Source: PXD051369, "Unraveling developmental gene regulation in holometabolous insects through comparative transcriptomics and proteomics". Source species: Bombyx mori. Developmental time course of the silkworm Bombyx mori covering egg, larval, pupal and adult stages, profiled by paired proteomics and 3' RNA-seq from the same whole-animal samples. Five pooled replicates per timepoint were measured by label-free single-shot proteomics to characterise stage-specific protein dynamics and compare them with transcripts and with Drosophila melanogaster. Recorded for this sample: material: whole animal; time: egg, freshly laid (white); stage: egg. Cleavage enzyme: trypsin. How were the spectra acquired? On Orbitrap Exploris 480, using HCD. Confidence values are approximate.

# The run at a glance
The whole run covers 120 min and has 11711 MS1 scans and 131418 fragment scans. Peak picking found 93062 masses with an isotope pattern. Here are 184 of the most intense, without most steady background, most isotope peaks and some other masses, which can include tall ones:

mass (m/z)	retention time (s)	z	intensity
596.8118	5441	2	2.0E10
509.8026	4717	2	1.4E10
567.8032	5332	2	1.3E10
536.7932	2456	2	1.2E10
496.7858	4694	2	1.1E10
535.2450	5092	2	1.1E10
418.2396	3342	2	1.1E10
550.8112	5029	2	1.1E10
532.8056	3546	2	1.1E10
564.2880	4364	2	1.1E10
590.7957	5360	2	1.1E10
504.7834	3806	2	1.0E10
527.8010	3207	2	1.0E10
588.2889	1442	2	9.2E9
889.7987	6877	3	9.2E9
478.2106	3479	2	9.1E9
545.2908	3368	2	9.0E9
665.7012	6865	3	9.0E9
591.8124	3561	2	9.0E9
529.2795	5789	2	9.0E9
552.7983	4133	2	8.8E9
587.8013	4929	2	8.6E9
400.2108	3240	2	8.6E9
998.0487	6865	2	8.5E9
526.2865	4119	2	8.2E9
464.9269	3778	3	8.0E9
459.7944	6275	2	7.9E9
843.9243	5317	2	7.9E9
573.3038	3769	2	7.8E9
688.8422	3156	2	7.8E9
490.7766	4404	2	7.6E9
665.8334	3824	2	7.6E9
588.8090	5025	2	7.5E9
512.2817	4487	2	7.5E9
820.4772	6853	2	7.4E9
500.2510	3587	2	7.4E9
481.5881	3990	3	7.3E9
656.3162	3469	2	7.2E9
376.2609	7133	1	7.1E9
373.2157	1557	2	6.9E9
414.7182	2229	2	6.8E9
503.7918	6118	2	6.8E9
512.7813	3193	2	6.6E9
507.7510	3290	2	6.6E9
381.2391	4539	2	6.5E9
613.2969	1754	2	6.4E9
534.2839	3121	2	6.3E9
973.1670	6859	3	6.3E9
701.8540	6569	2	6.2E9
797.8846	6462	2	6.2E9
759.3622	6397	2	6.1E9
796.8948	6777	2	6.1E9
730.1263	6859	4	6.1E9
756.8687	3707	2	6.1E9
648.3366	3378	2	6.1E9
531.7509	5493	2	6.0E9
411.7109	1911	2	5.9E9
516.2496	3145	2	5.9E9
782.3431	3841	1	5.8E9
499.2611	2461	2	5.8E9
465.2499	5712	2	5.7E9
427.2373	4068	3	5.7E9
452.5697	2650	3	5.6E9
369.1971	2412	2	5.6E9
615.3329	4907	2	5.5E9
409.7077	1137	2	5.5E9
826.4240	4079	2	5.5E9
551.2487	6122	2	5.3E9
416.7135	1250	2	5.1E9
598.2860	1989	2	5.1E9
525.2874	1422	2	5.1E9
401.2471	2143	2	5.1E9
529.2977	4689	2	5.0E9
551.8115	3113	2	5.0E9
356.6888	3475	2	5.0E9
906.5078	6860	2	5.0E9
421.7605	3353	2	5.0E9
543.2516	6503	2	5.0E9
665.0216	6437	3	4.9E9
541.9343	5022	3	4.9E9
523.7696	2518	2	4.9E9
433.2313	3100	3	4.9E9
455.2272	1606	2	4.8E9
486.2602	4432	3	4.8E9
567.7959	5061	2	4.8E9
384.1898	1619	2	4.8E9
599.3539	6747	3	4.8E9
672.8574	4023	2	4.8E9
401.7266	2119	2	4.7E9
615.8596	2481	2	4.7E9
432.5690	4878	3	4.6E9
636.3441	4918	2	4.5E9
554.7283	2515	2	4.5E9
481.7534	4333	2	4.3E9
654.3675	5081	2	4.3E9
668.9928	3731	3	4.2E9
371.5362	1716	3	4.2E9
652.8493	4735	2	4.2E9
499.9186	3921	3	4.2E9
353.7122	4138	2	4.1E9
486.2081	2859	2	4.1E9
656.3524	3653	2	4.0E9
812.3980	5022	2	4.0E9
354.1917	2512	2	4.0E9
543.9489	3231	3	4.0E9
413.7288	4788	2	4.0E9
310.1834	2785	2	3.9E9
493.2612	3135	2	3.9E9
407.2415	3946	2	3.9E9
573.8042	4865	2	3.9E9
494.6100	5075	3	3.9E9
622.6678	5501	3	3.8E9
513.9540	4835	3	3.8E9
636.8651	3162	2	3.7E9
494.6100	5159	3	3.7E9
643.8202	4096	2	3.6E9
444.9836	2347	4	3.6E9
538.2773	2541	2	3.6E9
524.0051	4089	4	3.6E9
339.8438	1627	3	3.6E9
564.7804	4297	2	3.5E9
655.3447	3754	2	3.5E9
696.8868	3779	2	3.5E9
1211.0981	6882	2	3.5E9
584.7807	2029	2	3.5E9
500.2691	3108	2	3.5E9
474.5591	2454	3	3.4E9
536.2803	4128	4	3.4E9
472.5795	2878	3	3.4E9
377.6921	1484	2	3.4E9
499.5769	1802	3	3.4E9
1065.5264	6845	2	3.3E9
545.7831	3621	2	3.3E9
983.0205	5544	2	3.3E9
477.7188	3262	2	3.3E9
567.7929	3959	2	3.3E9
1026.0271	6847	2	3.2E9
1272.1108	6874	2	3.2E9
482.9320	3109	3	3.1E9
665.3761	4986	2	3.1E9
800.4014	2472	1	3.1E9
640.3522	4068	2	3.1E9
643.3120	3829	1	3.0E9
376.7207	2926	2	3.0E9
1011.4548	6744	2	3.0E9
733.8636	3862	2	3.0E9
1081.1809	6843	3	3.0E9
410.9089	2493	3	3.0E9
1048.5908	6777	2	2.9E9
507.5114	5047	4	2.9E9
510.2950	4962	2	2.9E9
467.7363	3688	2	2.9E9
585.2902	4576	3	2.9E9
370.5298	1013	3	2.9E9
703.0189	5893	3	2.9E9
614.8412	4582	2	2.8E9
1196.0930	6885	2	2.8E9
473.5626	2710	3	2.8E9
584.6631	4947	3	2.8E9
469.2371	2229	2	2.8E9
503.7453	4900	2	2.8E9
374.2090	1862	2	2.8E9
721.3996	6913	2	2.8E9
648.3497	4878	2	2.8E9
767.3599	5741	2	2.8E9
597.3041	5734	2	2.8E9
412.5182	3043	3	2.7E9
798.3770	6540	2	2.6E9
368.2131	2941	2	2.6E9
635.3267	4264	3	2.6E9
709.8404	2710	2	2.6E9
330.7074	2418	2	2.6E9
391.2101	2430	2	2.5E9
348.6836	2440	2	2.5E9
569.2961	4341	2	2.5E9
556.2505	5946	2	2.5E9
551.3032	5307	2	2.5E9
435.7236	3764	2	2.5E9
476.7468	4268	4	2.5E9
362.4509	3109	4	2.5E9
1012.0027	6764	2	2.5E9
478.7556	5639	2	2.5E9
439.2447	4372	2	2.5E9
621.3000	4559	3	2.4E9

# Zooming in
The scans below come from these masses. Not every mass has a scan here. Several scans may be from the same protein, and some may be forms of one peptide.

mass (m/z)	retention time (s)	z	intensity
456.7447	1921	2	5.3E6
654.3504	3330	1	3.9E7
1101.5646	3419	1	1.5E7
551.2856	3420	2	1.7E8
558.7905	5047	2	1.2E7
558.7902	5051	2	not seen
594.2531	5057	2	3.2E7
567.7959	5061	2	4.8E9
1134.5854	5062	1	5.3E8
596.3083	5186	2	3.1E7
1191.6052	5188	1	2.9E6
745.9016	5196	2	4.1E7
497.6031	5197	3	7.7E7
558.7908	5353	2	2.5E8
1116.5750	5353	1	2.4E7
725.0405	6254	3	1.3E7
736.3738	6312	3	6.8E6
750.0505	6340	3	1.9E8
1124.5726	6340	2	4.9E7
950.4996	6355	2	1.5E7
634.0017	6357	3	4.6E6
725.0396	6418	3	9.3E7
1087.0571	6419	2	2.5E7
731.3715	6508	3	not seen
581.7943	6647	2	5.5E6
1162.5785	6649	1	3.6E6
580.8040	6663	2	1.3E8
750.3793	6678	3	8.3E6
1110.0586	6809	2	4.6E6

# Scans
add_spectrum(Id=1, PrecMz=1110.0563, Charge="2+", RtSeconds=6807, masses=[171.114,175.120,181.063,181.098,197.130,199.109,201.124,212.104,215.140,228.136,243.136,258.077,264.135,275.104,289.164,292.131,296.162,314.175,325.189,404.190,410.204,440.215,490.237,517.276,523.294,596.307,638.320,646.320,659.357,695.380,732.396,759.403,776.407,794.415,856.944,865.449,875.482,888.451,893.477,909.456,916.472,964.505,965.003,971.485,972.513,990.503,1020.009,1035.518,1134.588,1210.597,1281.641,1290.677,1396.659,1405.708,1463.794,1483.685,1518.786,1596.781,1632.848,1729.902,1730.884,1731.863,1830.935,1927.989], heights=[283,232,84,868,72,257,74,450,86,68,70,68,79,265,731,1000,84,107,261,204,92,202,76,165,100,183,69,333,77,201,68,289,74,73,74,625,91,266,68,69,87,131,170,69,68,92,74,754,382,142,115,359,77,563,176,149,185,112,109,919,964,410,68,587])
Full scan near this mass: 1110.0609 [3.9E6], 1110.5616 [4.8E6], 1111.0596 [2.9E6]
Peak assignments:
ion	m/z
y1	175.120
y3	289.164
y4	404.190
y5	517.276
y6	646.320
y7	759.403
y8	888.451
y9	1035.518
y10	1134.588
y11	1290.677
y12	1405.708
y13	1518.786
y14	1632.848
y15	1729.902
y15^2	865.449
y16	1830.935
y17	1927.989
y17^2	964.505
b2	292.131
b4	490.237
y18-17^2	1020.009
b2-17	275.104
a2	264.135
int PT-28	171.114
int PT-18	181.098
int PT	199.109
int PN	212.104
int EI-28	215.140
int NI	228.136
int EI	243.136
int PTP	296.162
int PNI	325.189
int PTPN	410.204
int PNID	440.215
int PTPNI	523.294
int PNIDK[Formyl]	596.307
int PTPNID	638.320
int PNIDK[Formyl]V	695.380
y17^2+i	965.003
Leading candidate: YQPTPNIDK[Formyl]VFEIEIDGGR
Confidence in the match: probable, 90%
From: Vitellogenin (VG, Q27309)

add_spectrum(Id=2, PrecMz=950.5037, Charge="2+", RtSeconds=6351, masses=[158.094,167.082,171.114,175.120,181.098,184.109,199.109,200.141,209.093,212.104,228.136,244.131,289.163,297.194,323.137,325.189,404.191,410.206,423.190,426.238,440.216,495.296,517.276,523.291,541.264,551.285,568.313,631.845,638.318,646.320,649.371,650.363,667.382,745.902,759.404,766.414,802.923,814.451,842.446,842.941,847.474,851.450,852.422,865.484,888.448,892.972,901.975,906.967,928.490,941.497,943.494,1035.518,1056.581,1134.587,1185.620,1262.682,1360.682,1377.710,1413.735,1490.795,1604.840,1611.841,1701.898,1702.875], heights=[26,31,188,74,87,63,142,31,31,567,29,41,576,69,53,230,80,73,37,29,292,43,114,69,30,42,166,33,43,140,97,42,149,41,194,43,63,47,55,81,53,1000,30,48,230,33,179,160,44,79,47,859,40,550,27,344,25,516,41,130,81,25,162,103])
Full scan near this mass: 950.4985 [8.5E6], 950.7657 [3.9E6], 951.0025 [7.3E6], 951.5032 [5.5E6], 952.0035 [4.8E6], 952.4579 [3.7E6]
Against scan 1, this peptide measures about 319.11 Da lighter. Shared peaks include scan 1's y3, y4, y5, y6, y7, y8, y9 and y10.
Peak assignments:
ion	m/z
y1	175.120
y3	289.163
y4	404.191
y5	517.276
y6	646.320
y7	759.404
y8	888.448
y9	1035.518
y10	1134.587
y11	1262.682
y11^2	631.845
y12	1377.710
y13	1490.795
y13^2	745.902
y14	1604.840
y14^2	802.923
y15	1701.898
y15^2	851.450
y16^2	901.975
b2	199.109
b4	410.206
b5	523.291
b6	638.318
b7	766.414
b8	865.484
b14	1611.841
y1-17	158.094
y12-17	1360.682
y15-18^2	842.446
y15-17^2	842.941
y16-18^2	892.972
b2-18	181.098
b8-18	847.474
a2	171.114
a5	495.296
precursor-18^2	941.497
int PN-28	184.109
int NI-28	200.141
int PN	212.104
int NI	228.136
int DK	244.131
int PNI	325.189
int TPNI	426.238
int PNID	440.216
int PNIDK	568.313
int PNIDKV	667.382
Leading candidate: PTPNIDKVFEIEIDGGR
Confidence in the match: confident, 99%
From: Vitellogenin (VG, Q27309)

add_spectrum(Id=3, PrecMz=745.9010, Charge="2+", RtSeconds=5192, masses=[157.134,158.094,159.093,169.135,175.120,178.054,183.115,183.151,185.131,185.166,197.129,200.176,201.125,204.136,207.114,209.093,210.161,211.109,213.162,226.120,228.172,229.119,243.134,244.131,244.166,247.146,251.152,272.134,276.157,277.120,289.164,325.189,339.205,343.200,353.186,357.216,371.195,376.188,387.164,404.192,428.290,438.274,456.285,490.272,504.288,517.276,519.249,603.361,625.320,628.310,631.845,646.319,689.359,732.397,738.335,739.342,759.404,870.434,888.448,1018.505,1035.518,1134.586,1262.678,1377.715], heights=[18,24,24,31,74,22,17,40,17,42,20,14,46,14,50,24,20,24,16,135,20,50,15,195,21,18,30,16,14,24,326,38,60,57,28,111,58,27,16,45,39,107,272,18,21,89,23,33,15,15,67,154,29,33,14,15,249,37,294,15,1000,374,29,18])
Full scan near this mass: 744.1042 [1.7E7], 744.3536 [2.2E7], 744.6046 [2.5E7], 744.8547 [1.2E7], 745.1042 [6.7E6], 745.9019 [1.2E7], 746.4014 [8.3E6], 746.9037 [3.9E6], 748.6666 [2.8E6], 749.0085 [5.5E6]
Compared with scan 2, this peptide measures about 409.21 Da lighter. Shared peaks include scan 2's y6, y7, y8, y9, y10, y11, y11^2 and y12. Moved by the same mass: that scan's b6 to 229.119 (b2 here), b7 to 357.216 (b3 here), b8 to 456.285 (b4 here).
Peak assignments:
ion	m/z
y1	175.120
y3	289.164
y4	404.192
y5	517.276
y6	646.319
y7	759.404
y8	888.448
y9	1035.518
y10	1134.586
y11	1262.678
y11^2	631.845
y12	1377.715
y12^2	689.359
b2	229.119
b3	357.216
b4	456.285
b6	732.397
y1-17	158.094
y3-17	272.134
y4-17	387.164
y6-18	628.310
y8-18	870.434
b2-18	211.109
b3-18	339.205
b4-18	438.274
a2	201.125
a4	428.290
int KV-28	200.176
int KV	228.172
int EI	243.134
int DK	244.131
int VF	247.146
int FE	277.120
int DKV	343.200
int VFE	376.188
int DKVF	490.272
int KVFE	504.288
int FEIE	519.249
Leading candidate: IDKVFEIEIDGGR
Confidence in the match: confident, 99%
From: Vitellogenin (VG, Q27309)

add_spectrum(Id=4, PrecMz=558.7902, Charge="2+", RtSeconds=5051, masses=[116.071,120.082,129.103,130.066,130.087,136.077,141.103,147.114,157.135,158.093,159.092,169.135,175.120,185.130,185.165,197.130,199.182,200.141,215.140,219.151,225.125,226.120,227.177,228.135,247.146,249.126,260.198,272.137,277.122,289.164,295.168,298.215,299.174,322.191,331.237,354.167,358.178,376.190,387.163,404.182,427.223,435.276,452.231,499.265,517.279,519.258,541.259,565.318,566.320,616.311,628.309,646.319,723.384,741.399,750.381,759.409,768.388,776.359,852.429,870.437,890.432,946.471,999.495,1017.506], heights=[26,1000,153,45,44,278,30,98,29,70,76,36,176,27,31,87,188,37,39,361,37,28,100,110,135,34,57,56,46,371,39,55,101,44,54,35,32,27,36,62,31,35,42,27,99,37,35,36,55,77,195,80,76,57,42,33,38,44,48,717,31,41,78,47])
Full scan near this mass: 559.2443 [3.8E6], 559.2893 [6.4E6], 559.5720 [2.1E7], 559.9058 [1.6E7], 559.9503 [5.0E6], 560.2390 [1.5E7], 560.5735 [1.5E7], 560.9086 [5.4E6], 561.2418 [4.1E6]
Compared with scan 3, this peptide measures about 374.22 Da lighter. Shared peaks include that scan's y1, y3 and y5.
Peak assignments:
ion	m/z
y1	175.120
y3	289.164
y5	517.279
y6	628.309
y7	741.399
y8	870.437
y9	1017.506
b2	247.146
b3	376.190
y1-17	158.093
y3-17	272.137
y4-17	387.163
y5-18	499.265
y7-18	723.384
y8-18	852.429
y9-18	999.495
b3-18	358.178
a2	219.151
int IE[Dehydrated]-28	197.130
int IE[Dehydrated]	225.125
int FE-28	249.126
int FE	277.122
int EIE[Dehydrated]	354.167
imm F	120.082
Leading candidate: VFEIE[Dehydrated]IDGGR
Confidence in the match: likely, 75%
Other possibilities: VFE[Dehydrated]IEIDGGR - unlikely, 5%
From: Vitellogenin (VG, Q27309), if the peptide is right

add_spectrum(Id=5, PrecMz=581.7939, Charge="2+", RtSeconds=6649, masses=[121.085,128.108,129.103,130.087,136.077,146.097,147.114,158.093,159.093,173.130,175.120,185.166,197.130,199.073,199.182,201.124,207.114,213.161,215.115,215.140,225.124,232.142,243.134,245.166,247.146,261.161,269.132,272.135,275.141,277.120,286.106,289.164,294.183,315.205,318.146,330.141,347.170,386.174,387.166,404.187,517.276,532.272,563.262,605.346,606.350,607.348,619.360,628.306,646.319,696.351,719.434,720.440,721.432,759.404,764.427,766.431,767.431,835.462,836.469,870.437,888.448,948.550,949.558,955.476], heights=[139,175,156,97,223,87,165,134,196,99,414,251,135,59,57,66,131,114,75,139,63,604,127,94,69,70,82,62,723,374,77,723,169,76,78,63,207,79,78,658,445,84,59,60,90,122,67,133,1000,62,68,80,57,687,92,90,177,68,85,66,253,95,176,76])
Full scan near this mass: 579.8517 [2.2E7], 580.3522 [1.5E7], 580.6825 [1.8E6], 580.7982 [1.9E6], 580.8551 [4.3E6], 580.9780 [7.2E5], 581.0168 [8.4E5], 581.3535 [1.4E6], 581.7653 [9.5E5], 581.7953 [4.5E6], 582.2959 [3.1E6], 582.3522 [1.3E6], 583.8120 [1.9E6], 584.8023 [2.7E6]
Compared with scan 1, the neutral mass is about 1056.52 Da lighter. The peaks in common include that scan's y1, y3 and y8.
Peak assignments:
ion	m/z
y1	175.120
y2	232.142
y3	289.164
y8	888.448
b2	275.141
b3	404.187
b5	646.319
b6	759.404
y1-17	158.093
y2-17	215.115
y3-17	272.135
y4-17	387.166
y8-18	870.437
b3-18	386.174
b5-18	628.306
a2	247.146
int EI-28	215.140
int EI-18	225.124
int EI	243.134
int FE	277.120
Leading candidate: [Formyl]-VFEIEIDGGR
Confidence in the match: probable, 90%
From: Vitellogenin (VG, Q27309)

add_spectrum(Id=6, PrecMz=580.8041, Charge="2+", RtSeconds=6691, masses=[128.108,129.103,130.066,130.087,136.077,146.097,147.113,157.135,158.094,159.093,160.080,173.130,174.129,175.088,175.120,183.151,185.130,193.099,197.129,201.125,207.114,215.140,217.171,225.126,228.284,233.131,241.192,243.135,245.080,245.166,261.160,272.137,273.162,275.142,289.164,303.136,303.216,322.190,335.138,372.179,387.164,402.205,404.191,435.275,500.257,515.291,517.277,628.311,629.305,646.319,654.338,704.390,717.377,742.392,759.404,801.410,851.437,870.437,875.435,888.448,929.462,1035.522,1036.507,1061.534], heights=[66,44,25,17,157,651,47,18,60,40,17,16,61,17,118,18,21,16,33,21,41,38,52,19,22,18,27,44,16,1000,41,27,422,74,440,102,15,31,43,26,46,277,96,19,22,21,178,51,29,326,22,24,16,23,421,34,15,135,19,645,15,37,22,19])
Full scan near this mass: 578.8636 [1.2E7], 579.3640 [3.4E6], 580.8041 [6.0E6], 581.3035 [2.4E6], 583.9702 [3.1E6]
Compared with scan 5, this peptide measures about 1.98 Da lighter. The peaks in common include that scan's y1, y3 and y8. Moved by the same mass: scan 5's b2 to 273.162, b3 to 402.205.
Peak assignments:
ion	m/z
y1	175.120
y3	289.164
y4	404.191
y5	517.277
y6	646.319
y7	759.404
y8	888.448
y9	1035.522
b2	273.162
b3	402.205
b4	515.291
b8	929.462
y1-17	158.094
y3-17	272.137
y4-17	387.164
y6-18	628.311
y8-18	870.437
a2	245.166
int EI-28	215.140
int EI-18	225.126
int EI	243.135
int EIE	372.179
Leading candidate: [Delta:H(2)C(2)]-VFEIEIDGGR
Confidence in the match: likely, 80%
From: Vitellogenin (VG, Q27309), if the peptide is right

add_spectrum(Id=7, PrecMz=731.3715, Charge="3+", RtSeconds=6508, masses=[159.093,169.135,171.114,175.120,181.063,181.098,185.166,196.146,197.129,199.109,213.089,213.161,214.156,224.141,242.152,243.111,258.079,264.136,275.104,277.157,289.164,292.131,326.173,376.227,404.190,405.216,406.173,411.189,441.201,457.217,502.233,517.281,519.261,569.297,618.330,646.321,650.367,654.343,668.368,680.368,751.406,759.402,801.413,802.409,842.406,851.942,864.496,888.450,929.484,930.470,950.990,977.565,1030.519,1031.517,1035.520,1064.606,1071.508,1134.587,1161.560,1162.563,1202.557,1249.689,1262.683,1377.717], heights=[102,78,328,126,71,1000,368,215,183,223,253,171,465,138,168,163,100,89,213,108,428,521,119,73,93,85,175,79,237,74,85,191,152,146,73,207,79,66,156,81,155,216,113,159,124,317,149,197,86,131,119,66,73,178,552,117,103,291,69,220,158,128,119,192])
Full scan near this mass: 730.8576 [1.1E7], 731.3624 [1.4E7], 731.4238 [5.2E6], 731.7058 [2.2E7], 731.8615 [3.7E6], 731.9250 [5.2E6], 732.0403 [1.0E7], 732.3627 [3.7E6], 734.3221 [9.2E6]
Against scan 1, the neutral mass is about 27.01 Da lighter. The peaks in common include that scan's y3, y4, y5, y6, y7, y8, y9 and y10. Moved by the same mass, divided by the ion's charge: that scan's y15^2 to 851.942, y17^2 to 950.990.
Peak assignments:
ion	m/z
y1	175.120
y3	289.164
y4	404.190
y5	517.281
y6	646.321
y7	759.402
y8	888.450
y9	1035.520
y10	1134.587
y11	1262.683
y12	1377.717
y15^2	851.942
y17^2	950.990
b2	292.131
b2-17	275.104
a2	264.136
int PN[Deamidated]I	326.173
int PTPN[Deamidated]	411.189
int PN[Deamidated]ID	441.201
int PN[Deamidated]IDK	569.297
int PN[Deamidated]IDKV	668.368
Leading candidate: YQPTPN[Deamidated]IDKVFEIEIDGGR
Confidence in the match: probable, 95%
From: Vitellogenin (VG, Q27309)

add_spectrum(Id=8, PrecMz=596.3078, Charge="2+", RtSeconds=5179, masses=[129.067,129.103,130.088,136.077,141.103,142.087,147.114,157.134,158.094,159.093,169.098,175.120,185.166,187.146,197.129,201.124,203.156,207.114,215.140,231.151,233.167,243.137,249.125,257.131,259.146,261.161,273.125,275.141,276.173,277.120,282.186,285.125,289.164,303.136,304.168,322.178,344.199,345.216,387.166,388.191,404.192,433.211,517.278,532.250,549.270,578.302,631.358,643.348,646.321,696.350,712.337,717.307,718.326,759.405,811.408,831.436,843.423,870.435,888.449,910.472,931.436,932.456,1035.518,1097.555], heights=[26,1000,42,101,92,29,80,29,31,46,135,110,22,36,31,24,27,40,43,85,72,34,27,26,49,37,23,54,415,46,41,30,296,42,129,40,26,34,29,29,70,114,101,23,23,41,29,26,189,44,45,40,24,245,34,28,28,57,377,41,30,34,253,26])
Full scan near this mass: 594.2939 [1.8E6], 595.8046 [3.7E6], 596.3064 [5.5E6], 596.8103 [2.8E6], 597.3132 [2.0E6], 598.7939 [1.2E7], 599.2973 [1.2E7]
Relative to scan 5, the neutral mass is about 29.03 Da heavier. The peaks in common include scan 5's y1, y3 and y8. Shifted by that mass: scan 5's b2 to 304.168, b3 to 433.211.
Peak assignments:
ion	m/z
y1	175.120
y3	289.164
y4	404.192
y5	517.278
y6	646.321
y7	759.405
y8	888.449
y9	1035.518
b2	304.168
b3	433.211
y1-17	158.094
y4-17	387.166
y8-18	870.435
a1	129.103
a2	276.173
int EI-28	215.140
int EI	243.137
int FE-28	249.125
int FE	277.120
Leading candidate: [Carbamidomethyl]-VFEIEIDGGR
Confidence in the match: probable, 85%
From: Vitellogenin (VG, Q27309)

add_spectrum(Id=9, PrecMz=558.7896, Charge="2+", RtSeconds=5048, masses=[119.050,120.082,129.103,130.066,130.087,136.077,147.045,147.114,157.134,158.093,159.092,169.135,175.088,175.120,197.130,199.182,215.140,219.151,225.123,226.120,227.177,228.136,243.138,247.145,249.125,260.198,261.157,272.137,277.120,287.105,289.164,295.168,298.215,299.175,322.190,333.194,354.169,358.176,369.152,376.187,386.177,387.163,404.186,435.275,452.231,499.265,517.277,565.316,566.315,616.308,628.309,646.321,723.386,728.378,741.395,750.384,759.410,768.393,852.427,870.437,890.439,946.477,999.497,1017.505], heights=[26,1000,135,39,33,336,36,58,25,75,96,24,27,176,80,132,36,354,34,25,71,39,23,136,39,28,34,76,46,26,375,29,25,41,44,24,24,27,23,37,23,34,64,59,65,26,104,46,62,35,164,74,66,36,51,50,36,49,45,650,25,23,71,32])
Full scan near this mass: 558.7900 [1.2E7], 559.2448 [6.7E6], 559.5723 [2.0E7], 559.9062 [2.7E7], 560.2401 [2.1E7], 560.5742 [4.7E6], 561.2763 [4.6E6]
Compared with scan 8, the neutral mass is about 75.04 Da lighter. Recurring here: that scan's y1, y3 and y5.
Peak assignments:
ion	m/z
y1	175.120
y3	289.164
y5	517.277
y6	628.309
y7	741.395
y8	870.437
y9	1017.505
b2	247.145
b3	376.187
y1-17	158.093
y3-17	272.137
y4-18	386.177
y4-17	387.163
y5-18	499.265
y7-18	723.386
y8-18	852.427
y9-18	999.497
b3-18	358.176
a2	219.151
int IE[Dehydrated]-28	197.130
int EI-28	215.140
int IE[Dehydrated]	225.123
int EI	243.138
int FE-28	249.125
int FE	277.120
int EIE[Dehydrated]	354.169
imm F	120.082
Leading candidate: VFEIE[Dehydrated]IDGGR
Confidence in the match: likely, 70%
Other possibilities: VFE[Dehydrated]IEIDGGR - unlikely, 10%
From: Vitellogenin (VG, Q27309), if the peptide is right

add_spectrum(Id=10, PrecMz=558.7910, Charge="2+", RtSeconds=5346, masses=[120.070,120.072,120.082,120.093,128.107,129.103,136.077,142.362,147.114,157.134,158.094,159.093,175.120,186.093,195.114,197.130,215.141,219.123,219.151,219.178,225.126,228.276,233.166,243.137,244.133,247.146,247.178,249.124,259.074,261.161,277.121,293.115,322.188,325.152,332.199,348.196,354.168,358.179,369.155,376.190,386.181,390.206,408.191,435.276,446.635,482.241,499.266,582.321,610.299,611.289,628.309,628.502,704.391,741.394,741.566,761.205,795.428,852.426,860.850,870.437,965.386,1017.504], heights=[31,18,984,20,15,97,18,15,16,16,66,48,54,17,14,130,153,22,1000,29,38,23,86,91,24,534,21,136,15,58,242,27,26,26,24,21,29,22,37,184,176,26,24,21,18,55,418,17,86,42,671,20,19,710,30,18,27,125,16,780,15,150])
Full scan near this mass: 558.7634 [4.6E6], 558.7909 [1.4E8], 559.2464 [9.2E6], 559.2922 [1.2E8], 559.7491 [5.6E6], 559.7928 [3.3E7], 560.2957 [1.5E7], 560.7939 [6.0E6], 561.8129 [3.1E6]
Peak assignments:
ion	m/z
y1	175.120
y4	386.181
y5	499.266
y6	628.309
y7	741.394
y8	870.437
y9	1017.504
b2	247.146
b3	376.190
y1-17	158.094
y4-17	369.155
y5-17	482.241
y6-18	610.299
y8-18	852.426
b3-18	358.179
a2	219.151
a3	348.196
int EI-28	215.141
int EI-18	225.126
int EI	243.137
int FE-28	249.124
int FE	277.121
int ID[Dehydrated]GG	325.152
int FEI	390.206
imm F	120.082
Leading candidate: VFEIEID[Dehydrated]GGR
Confidence in the match: probable, 85%
From: Vitellogenin (VG, Q27309)

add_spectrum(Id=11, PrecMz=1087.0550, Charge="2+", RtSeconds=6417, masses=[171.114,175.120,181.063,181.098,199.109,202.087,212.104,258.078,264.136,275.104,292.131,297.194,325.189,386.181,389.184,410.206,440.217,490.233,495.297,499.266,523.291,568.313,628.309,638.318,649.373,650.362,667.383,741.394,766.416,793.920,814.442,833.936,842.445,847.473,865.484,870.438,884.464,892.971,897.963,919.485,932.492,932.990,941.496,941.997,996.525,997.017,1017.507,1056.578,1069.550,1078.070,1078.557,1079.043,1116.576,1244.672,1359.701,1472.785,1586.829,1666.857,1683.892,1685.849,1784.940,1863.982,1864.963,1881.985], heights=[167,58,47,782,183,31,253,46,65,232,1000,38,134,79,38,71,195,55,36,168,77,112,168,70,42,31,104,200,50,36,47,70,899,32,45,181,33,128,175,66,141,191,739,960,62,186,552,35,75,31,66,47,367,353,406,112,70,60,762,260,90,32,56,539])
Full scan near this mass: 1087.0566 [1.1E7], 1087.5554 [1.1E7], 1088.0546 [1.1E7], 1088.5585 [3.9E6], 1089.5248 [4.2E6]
Compared with scan 10, the neutral mass is about 1056.53 Da heavier. The peaks in common include scan 10's y1, y4, y5, y6, y7, y8 and y9.
Peak assignments:
ion	m/z
y1	175.120
y4	386.181
y5	499.266
y6	628.309
y7	741.394
y8	870.438
y9	1017.507
y10	1116.576
y11	1244.672
y12	1359.701
y13	1472.785
y14	1586.829
y14^2	793.920
y15	1683.892
y15^2	842.445
y16	1784.940
y16^2	892.971
y17	1881.985
y17^2	941.496
b2	292.131
b3	389.184
b4	490.233
y15-17	1666.857
y15-17^2	833.936
y16-17^2	884.464
y17-18	1863.982
y17-17	1864.963
y17-18^2	932.492
y17-17^2	932.990
y18-18^2	996.525
y18-17^2	997.017
b2-17	275.104
a2	264.136
int PT-28	171.114
int PT-18	181.098
int PT	199.109
int PN	212.104
int PNI	325.189
int PTPN	410.206
int PNID	440.217
int PTPNI	523.291
int PNIDK	568.313
int PTPNID	638.318
int PNIDKV	667.383
y17^2+i	941.997
Leading candidate: YQPTPNIDKVFEIEID[Dehydrated]GGR
Confidence in the match: probable, 85%
From: Vitellogenin (VG, Q27309)

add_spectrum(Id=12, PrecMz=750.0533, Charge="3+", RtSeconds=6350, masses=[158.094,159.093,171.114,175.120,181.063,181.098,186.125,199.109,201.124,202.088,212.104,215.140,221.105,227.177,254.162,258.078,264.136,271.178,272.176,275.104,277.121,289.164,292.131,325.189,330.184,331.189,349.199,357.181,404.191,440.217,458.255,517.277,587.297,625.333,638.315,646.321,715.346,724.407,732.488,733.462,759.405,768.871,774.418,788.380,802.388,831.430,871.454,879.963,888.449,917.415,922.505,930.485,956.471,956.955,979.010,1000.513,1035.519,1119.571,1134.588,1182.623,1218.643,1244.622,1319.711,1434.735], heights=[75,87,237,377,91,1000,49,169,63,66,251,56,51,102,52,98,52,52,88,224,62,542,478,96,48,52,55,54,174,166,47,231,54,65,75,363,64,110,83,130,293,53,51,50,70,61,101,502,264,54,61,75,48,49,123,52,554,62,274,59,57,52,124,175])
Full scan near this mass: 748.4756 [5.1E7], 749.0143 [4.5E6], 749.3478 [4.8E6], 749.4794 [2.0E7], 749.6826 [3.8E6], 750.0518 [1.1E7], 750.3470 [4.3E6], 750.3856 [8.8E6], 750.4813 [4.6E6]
Compared with scan 1, this peptide measures about 29.04 Da heavier. Shared peaks include that scan's y3, y4, y5, y6, y7, y8, y9 and y10. Shifted by that mass, divided by the ion's charge: scan 1's y11 to 1319.711, y12 to 1434.735, y15^2 to 879.963, y17^2 to 979.010.
Peak assignments:
ion	m/z
y1	175.120
y3	289.164
y4	404.191
y5	517.277
y6	646.321
y7	759.405
y8	888.449
y9	1035.519
y10	1134.588
y11	1319.711
y12	1434.735
y13^2	774.418
y14^2	831.430
y15^2	879.963
y16^2	930.485
y17^2	979.010
b2	292.131
y1-17	158.094
y15-17^2	871.454
b2-17	275.104
a2	264.136
int PT-28	171.114
int PT-18	181.098
int PT	199.109
int PN	212.104
int FE	277.121
int PNI	325.189
int PNID	440.217
int PNIDK[Carbamidomethyl]	625.333
int PNIDK[Carbamidomethyl]V	724.407
Leading candidate: YQPTPNIDK[Carbamidomethyl]VFEIEIDGGR
Confidence in the match: probable, 85%
From: Vitellogenin (VG, Q27309)

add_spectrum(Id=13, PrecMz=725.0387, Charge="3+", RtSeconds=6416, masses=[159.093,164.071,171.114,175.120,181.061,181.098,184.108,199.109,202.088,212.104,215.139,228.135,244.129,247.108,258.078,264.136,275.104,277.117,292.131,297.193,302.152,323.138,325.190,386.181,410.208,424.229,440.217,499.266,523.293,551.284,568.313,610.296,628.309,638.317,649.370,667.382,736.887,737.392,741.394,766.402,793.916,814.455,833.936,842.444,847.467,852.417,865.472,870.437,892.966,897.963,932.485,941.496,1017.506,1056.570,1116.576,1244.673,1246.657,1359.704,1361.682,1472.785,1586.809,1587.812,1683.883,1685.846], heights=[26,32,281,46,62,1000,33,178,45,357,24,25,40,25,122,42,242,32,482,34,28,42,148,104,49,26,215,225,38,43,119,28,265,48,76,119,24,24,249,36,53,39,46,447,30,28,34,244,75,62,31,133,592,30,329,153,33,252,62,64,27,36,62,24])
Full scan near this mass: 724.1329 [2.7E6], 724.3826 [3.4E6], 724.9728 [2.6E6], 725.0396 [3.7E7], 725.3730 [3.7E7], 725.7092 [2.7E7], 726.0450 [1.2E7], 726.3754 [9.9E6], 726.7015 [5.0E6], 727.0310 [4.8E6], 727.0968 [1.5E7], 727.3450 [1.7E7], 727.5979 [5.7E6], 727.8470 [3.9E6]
The same neutral mass as scan 11, in a different charge state and at about the same time. Recurring here: that scan's y11, y12, y13, y14^2, y15, y15^2, y16^2 and y17^2.
Peak assignments:
ion	m/z
y1	175.120
y4	386.181
y5	499.266
y6	628.309
y7	741.394
y8	870.437
y9	1017.506
y10	1116.576
y11	1244.673
y12	1359.704
y13	1472.785
y14^2	793.916
y15	1683.883
y15^2	842.444
y16^2	892.966
y17^2	941.496
b2	292.131
y6-18	610.296
y15-17^2	833.936
y17-18^2	932.485
b2-17	275.104
a2	264.136
int PT-28	171.114
int PT-18	181.098
int PN-28	184.108
int PT	199.109
int PN	212.104
int NI	228.135
int DK	244.129
int FE	277.117
int PNI	325.190
int PTPN	410.208
int PNID	440.217
int PTPNI	523.293
int PNIDK	568.313
int PTPNID	638.317
int PNIDKV	667.382
Leading candidate: YQPTPNIDKVFEIEID[Dehydrated]GGR
Confidence in the match: probable, 85%
From: Vitellogenin (VG, Q27309)

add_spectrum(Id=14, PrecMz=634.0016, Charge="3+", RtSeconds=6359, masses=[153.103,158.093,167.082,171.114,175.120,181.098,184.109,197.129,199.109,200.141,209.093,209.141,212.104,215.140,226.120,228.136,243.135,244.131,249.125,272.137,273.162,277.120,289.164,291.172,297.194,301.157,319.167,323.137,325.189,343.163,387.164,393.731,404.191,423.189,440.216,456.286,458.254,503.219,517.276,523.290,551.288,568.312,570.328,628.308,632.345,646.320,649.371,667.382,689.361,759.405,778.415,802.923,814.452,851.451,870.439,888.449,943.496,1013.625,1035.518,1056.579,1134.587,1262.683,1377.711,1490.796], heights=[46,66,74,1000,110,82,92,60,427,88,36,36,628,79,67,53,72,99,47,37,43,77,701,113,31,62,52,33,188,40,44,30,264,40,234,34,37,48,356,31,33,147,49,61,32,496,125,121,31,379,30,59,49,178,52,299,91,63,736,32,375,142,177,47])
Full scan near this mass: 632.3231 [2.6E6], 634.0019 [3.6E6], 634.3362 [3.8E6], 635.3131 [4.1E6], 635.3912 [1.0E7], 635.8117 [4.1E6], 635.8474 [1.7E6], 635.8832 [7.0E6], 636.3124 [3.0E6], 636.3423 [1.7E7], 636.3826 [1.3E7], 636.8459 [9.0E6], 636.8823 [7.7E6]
The same neutral mass as scan 2, in a different charge state and at about the same time. Recurring here: scan 2's y8, y9, y10, y11, y12, y13, y14^2 and y15^2.
Peak assignments:
ion	m/z
y1	175.120
y3	289.164
y4	404.191
y5	517.276
y6	646.320
y7	759.405
y8	888.449
y9	1035.518
y10	1134.587
y11	1262.683
y12	1377.711
y12^2	689.361
y13	1490.796
y14^2	802.923
y15^2	851.451
b2	199.109
b5	523.290
y1-17	158.093
y3-17	272.137
y4-17	387.164
y6-18	628.308
y8-18	870.439
b2-18	181.098
a2	171.114
int PN-28	184.109
int NI-28	200.141
int PN	212.104
int EI-28	215.140
int NI	228.136
int EI	243.135
int DK	244.131
int FE-28	249.125
int FE	277.120
int PNI	325.189
int NID	343.163
int PNID	440.216
int IDKV	456.286
int PNIDK	568.312
int PNIDKV	667.382
Leading candidate: PTPNIDKVFEIEIDGGR
Confidence in the match: confident, 99%
From: Vitellogenin (VG, Q27309)

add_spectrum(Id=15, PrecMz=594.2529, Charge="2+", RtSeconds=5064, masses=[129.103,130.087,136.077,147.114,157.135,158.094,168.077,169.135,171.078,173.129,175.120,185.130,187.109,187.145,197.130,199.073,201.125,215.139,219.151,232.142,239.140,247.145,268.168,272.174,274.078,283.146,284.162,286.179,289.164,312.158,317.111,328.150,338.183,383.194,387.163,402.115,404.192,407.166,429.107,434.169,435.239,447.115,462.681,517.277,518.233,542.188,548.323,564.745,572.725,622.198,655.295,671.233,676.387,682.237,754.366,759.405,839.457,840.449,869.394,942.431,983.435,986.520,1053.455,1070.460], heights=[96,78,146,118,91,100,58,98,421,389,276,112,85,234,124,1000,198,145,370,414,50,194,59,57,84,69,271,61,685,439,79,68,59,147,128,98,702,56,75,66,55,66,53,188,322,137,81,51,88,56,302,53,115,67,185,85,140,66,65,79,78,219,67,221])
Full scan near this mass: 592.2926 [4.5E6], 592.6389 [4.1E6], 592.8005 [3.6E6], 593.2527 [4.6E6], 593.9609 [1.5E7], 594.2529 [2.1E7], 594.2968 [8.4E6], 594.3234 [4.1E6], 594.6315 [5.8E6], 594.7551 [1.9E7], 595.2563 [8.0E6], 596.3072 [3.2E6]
Compared with scan 8, this peptide measures about 4.11 Da lighter. The peaks in common include scan 8's y1, y3, y4, y5 and y7.
Peak assignments:
ion	m/z
y1	175.120
y2	232.142
y3	289.164
y4	404.192
y5	517.277
y7	759.405
b2	247.145
b4	542.188
b5	671.233
y1-17	158.094
y4-17	387.163
a2	219.151
Leading candidate: VFEIEIDGGR + an iron(III) ion in place of three protons (+52.911 Da) (site open)
Confidence in the match: probable, 90%
From: Vitellogenin (VG, Q27309)

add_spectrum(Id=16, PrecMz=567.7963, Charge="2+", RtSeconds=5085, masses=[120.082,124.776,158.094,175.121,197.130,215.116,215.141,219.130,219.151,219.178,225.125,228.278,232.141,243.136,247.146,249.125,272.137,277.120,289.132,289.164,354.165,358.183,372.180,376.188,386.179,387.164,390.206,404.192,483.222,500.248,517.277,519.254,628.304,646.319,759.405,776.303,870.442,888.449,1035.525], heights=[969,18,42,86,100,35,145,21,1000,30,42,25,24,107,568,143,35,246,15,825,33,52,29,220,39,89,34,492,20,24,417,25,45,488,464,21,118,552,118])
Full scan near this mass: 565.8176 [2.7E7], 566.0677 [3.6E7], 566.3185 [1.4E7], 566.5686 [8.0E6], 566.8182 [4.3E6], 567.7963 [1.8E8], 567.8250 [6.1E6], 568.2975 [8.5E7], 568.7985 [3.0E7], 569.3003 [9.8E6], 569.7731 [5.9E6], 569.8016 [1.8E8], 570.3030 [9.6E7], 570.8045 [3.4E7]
Relative to scan 8, the neutral mass is about 57.02 Da lighter. Shared peaks include that scan's y1, y3, y4, y5, y6, y7, y8 and y9. Moved by the same mass: that scan's b2 to 247.146, b3 to 376.188.
Peak assignments:
ion	m/z
y1	175.121
y2	232.141
y3	289.164
y4	404.192
y5	517.277
y6	646.319
y7	759.405
y8	888.449
y9	1035.525
b2	247.146
b3	376.188
y1-17	158.094
y2-17	215.116
y3-17	272.137
y4-18	386.179
y4-17	387.164
y5-17	500.248
y6-18	628.304
y8-18	870.442
b3-18	358.183
a2	219.151
int EI-28	215.141
int EI-18	225.125
int EI	243.136
int FE-28	249.125
int FE	277.120
int EIE-18	354.165
int EIE	372.180
int FEI	390.206
imm F	120.082
Leading candidate: VFEIEIDGGR
Confidence in the match: confident, 99%
From: Vitellogenin (VG, Q27309)

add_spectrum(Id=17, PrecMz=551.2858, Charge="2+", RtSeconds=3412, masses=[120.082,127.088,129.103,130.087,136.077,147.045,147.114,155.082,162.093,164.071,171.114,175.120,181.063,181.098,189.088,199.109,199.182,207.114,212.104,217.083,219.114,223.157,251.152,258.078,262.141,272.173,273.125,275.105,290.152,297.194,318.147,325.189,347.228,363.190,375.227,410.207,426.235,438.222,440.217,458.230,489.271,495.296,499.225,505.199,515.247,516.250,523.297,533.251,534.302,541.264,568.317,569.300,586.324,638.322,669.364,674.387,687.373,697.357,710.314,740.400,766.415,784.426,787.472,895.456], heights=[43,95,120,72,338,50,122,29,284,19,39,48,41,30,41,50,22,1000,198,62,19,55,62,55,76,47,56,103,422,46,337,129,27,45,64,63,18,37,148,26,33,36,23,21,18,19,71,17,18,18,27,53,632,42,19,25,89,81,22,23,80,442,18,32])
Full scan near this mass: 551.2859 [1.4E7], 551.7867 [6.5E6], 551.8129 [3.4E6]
Peak assignments:
ion	m/z
y1	147.114
y2	262.141
y3	375.227
y4	489.271
y5	586.324
y6	687.373
y7	784.426
b2	318.147
b4	516.250
y1-18	129.103
y1-17	130.087
y5-18	568.317
y5-17	569.300
y6-18	669.364
y7-18	766.415
y8-17	895.456
b4-17	499.225
b6-17	710.314
a1	162.093
a2	290.152
int PT-28	171.114
int PT-18	181.098
int PT	199.109
int PN	212.104
int PNI	325.189
int PTPN	410.207
int TPNI	426.235
int PNID	440.217
int PTPNID	638.322
imm Y	136.077
Leading candidate: [Delta:H(2)C(2)]-YQPTPNIDK
Confidence in the match: probable, 90%
From: Vitellogenin (VG, Q27309)

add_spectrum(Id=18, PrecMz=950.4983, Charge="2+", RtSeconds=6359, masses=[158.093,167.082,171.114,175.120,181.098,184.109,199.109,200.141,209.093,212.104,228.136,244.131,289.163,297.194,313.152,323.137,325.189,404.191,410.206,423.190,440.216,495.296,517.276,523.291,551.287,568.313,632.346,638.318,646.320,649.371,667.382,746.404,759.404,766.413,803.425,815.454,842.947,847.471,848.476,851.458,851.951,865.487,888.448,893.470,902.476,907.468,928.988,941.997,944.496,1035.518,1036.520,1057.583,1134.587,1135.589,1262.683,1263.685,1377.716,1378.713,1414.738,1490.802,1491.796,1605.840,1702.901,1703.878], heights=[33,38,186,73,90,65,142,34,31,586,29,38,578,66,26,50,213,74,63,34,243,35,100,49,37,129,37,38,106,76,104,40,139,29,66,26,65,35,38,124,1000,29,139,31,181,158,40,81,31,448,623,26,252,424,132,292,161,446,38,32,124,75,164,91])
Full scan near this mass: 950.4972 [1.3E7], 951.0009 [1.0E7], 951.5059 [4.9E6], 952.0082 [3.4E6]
The same neutral mass as scan 14, in a different charge state and at about the same time. Shared peaks include scan 14's y6, y7, y8, y9, y10, y11, y12 and y13.
Peak assignments:
ion	m/z
y1	175.120
y3	289.163
y4	404.191
y5	517.276
y6	646.320
y7	759.404
y8	888.448
y9	1035.518
y10	1134.587
y11	1262.683
y12	1377.716
y13	1490.802
b2	199.109
b4	410.206
b5	523.291
b6	638.318
b7	766.413
b8	865.487
y1-17	158.093
b2-18	181.098
b8-18	847.471
a2	171.114
a5	495.296
int TPN	313.152
int PNI	325.189
int PNID	440.216
int PNIDK	568.313
int PNIDKV	667.382
Leading candidate: PTPNIDKVFEIEIDGGR
Confidence in the match: confident, 99%
From: Vitellogenin (VG, Q27309)

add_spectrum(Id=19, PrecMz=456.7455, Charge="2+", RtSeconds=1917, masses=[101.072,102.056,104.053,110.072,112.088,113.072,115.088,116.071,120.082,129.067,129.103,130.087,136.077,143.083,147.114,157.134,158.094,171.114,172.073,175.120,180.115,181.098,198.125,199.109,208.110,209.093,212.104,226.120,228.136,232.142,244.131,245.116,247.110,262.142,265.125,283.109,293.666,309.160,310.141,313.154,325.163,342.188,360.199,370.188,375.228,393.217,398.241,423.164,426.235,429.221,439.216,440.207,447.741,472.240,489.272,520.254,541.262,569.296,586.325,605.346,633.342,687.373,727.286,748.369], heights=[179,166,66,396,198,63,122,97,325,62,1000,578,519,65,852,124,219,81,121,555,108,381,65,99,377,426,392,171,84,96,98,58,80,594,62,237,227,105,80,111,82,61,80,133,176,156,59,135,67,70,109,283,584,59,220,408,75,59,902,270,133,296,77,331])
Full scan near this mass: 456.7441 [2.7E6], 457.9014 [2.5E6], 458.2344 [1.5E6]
Compared with scan 17, this peptide measures about 189.08 Da lighter. Shared peaks include scan 17's y1, y2, y3, y4, y5 and y6.
Peak assignments:
ion	m/z
y1	147.114
y2	262.142
y3	375.228
y4	489.272
y5	586.325
y5^2	293.666
y6	687.373
b2	226.120
y1-18	129.103
y1-17	130.087
y2-18	244.131
y2-17	245.116
y4-17	472.240
y5-17	569.296
b2-18	208.110
b2-17	209.093
b3-18	309.160
b3-17	310.141
b5-18	520.254
b6-18	633.342
b7-18	748.369
a1	101.072
a2	198.125
precursor-18^2	447.741
int PT-28	171.114
int PT-18	181.098
int PT	199.109
int PN	212.104
int NI	228.136
int TPN	313.154
int TPNI	426.235
Leading candidate: QPTPNIDK
Confidence in the match: confident, 99%
From: Vitellogenin (VG, Q27309)

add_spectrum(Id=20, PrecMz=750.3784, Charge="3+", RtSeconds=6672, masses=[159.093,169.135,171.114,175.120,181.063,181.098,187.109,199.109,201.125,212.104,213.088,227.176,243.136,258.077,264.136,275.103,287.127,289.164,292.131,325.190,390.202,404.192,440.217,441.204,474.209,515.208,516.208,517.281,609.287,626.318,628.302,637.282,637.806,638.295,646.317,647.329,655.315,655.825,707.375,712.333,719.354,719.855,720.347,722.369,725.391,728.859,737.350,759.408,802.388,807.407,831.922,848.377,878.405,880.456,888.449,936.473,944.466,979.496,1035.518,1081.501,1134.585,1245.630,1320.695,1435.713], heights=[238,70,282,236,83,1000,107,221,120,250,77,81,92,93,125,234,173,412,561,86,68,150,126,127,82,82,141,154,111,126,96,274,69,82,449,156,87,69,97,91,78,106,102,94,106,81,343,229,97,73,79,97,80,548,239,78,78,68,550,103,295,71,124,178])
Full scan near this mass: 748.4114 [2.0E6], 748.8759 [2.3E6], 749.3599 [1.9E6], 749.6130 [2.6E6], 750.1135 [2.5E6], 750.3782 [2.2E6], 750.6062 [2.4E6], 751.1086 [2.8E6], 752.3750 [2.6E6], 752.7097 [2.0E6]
Against scan 12, this peptide measures about 0.98 Da heavier. Shared peaks include that scan's y3, y4, y5, y6, y7, y8, y9 and y10. Shifted by that mass, divided by the ion's charge: scan 12's y11 to 1320.695, y12 to 1435.713, y14^2 to 831.922, y15^2 to 880.456, y17^2 to 979.496.
Peak assignments:
ion	m/z
y1	175.120
y3	289.164
y4	404.192
y5	517.281
y6	646.317
y7	759.408
y8	888.449
y9	1035.518
y10	1134.585
y11	1320.695
y12	1435.713
y14^2	831.922
y15^2	880.456
y17^2	979.496
b2	292.131
y6-18	628.302
b2-17	275.103
b12-17^2	737.350
a2	264.136
int PT-28	171.114
int PT-18	181.098
int PT	199.109
int PN	212.104
int EI	243.136
int PNI	325.190
int FEI	390.202
int PNID	440.217
int PNIDK[Carboxymethyl]	626.318
int PNIDK[Carboxymethyl]V	725.391
Leading candidate: YQPTPNIDK[Carboxymethyl]VFEIEIDGGR
Confidence in the match: likely, 75%
From: Vitellogenin (VG, Q27309), if the peptide is right

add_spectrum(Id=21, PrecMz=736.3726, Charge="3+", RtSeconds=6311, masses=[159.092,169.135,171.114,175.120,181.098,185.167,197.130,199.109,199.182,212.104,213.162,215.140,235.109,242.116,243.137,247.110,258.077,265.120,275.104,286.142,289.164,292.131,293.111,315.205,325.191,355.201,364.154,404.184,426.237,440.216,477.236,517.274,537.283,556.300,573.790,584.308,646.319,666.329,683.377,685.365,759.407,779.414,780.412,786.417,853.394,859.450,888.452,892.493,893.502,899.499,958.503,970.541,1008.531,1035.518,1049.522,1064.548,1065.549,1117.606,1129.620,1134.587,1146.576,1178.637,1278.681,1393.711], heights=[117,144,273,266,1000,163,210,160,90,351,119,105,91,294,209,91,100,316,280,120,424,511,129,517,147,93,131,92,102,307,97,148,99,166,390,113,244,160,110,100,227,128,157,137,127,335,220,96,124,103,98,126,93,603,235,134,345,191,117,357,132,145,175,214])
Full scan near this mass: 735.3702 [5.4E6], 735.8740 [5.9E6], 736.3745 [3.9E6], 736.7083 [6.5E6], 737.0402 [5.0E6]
Peak assignments: nothing assigned
Leading candidate: not identified

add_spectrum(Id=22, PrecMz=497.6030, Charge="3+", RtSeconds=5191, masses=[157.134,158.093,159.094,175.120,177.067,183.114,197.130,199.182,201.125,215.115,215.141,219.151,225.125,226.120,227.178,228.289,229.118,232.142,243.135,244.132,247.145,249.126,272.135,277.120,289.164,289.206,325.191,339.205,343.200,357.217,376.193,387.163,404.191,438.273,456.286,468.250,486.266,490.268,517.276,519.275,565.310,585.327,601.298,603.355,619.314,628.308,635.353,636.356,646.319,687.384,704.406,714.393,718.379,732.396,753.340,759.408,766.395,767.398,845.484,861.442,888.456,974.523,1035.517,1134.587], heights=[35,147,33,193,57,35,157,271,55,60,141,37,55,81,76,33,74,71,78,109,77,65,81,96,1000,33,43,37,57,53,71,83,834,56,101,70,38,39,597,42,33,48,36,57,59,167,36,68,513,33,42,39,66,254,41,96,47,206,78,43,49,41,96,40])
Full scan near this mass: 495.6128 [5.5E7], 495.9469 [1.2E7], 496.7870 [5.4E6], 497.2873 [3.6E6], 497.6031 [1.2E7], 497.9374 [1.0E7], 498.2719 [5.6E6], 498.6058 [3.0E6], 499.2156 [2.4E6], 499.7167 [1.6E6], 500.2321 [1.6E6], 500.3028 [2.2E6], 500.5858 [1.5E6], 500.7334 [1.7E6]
The same neutral mass as scan 3, in a different charge state and at about the same time. The peaks in common include that scan's y3, y4, y5, y6, y7, y8, y9 and y10.
Peak assignments:
ion	m/z
y1	175.120
y2	232.142
y3	289.164
y4	404.191
y5	517.276
y6	646.319
y7	759.408
y8	888.456
y9	1035.517
y10	1134.587
b2	229.118
b3	357.217
b4	456.286
b5	603.355
b6	732.396
b7	845.484
b8	974.523
y1-17	158.093
y2-17	215.115
y3-17	272.135
y4-17	387.163
y6-18	628.308
b3-18	339.205
b4-18	438.273
b6-18	714.393
a2	201.125
a6	704.406
int EI-28	215.141
int VF-28	219.151
int EI-18	225.125
int EI	243.135
int DK	244.132
int VF	247.145
int FE-28	249.126
int FE	277.120
int DKV	343.200
int DKVF	490.268
y1-17+i	159.094
Leading candidate: IDKVFEIEIDGGR
Confidence in the match: confident, 99%
From: Vitellogenin (VG, Q27309)

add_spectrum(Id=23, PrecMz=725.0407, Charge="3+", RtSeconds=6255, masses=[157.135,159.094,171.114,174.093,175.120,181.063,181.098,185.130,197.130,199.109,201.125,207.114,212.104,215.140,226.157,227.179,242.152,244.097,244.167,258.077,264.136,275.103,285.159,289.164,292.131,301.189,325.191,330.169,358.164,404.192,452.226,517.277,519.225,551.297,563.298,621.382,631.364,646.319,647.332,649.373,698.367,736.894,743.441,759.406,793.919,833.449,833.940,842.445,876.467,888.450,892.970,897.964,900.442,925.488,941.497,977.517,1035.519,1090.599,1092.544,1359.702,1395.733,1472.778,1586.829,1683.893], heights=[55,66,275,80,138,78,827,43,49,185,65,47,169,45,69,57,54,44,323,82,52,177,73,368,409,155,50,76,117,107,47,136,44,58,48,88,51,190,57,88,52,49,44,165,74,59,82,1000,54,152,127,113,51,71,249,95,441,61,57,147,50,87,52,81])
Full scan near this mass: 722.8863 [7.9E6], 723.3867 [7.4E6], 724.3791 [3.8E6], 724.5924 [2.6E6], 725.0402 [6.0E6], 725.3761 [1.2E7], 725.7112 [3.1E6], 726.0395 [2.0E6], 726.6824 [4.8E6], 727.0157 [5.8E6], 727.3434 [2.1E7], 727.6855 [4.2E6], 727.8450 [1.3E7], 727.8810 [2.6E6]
Same neutral mass as scan 11, in a different charge state, but 3 min earlier. A modification may sit on another residue here, which would move the fragments between the two sites. The peaks in common include scan 11's y12, y13, y14, y14^2, y15, y15^2, y16^2 and y17^2.
Peak assignments:
ion	m/z
y1	175.120
y3	289.164
y4	404.192
y5	517.277
y6	646.319
y7	759.406
y8	888.450
y9	1035.519
y12	1359.702
y13	1472.778
y13^2	736.894
y14	1586.829
y14^2	793.919
y15	1683.893
y15^2	842.445
y16^2	892.970
y17^2	941.497
b2	292.131
y15-17^2	833.940
b2-17	275.103
b15-18^2	876.467
a2	264.136
int PT-28	171.114
int PT-18	181.098
int PT	199.109
int PN	212.104
int PNI	325.191
int EID	358.164
int PNID[Dehydrated]KV	649.373
Leading candidate: YQPTPNID[Dehydrated]KVFEIEIDGGR
Confidence in the match: probable, 90%
From: Vitellogenin (VG, Q27309)

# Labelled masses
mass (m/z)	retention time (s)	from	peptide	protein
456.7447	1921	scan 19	QPTPNIDK	VG
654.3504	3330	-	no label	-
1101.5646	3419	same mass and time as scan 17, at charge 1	[Delta:H(2)C(2)]-YQPTPNIDK	VG
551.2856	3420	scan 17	[Delta:H(2)C(2)]-YQPTPNIDK	VG
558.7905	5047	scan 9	VFEIE[Dehydrated]IDGGR (uncertain)	VG, if the peptide is right
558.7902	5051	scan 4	VFEIE[Dehydrated]IDGGR (uncertain)	VG, if the peptide is right
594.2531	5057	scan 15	VFEIEIDGGR with an iron(III) ion in place of three protons (+52.911 Da); the site is not settled	VG
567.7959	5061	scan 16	VFEIEIDGGR	VG
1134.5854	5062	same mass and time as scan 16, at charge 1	VFEIEIDGGR	VG
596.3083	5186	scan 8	[Carbamidomethyl]-VFEIEIDGGR	VG
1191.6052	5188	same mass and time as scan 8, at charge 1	[Carbamidomethyl]-VFEIEIDGGR	VG
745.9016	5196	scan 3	IDKVFEIEIDGGR	VG
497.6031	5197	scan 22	IDKVFEIEIDGGR	VG
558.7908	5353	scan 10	VFEIEID[Dehydrated]GGR	VG
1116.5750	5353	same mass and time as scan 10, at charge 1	VFEIEID[Dehydrated]GGR	VG
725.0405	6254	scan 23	YQPTPNID[Dehydrated]KVFEIEIDGGR	VG
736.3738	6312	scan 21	no label	-
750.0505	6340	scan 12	YQPTPNIDK[Carbamidomethyl]VFEIEIDGGR	VG
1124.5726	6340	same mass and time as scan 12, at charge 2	YQPTPNIDK[Carbamidomethyl]VFEIEIDGGR	VG
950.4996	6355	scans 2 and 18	PTPNIDKVFEIEIDGGR	VG
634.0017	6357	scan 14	PTPNIDKVFEIEIDGGR	VG
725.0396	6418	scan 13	YQPTPNIDKVFEIEID[Dehydrated]GGR	VG
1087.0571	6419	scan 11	YQPTPNIDKVFEIEID[Dehydrated]GGR	VG
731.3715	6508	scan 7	YQPTPN[Deamidated]IDKVFEIEIDGGR	VG
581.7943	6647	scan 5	[Formyl]-VFEIEIDGGR	VG
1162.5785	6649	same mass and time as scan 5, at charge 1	[Formyl]-VFEIEIDGGR	VG
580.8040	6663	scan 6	[Delta:H(2)C(2)]-VFEIEIDGGR (uncertain)	VG, if the peptide is right
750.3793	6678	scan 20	YQPTPNIDK[Carboxymethyl]VFEIEIDGGR (uncertain)	VG, if the peptide is right
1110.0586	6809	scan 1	YQPTPNIDK[Formyl]VFEIEIDGGR	VG

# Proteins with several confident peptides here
- Scans 1, 2, 3, 5, 7, 8, 10, 11, 12, 13, 14, 15, 16, 17, 18, 19, 22 and 23: 6 peptides of Vitellogenin (VG, Q27309). These scans cover residues 104-122 of its 1782 residues. Scans 4, 6, 9 and 20 may belong here too.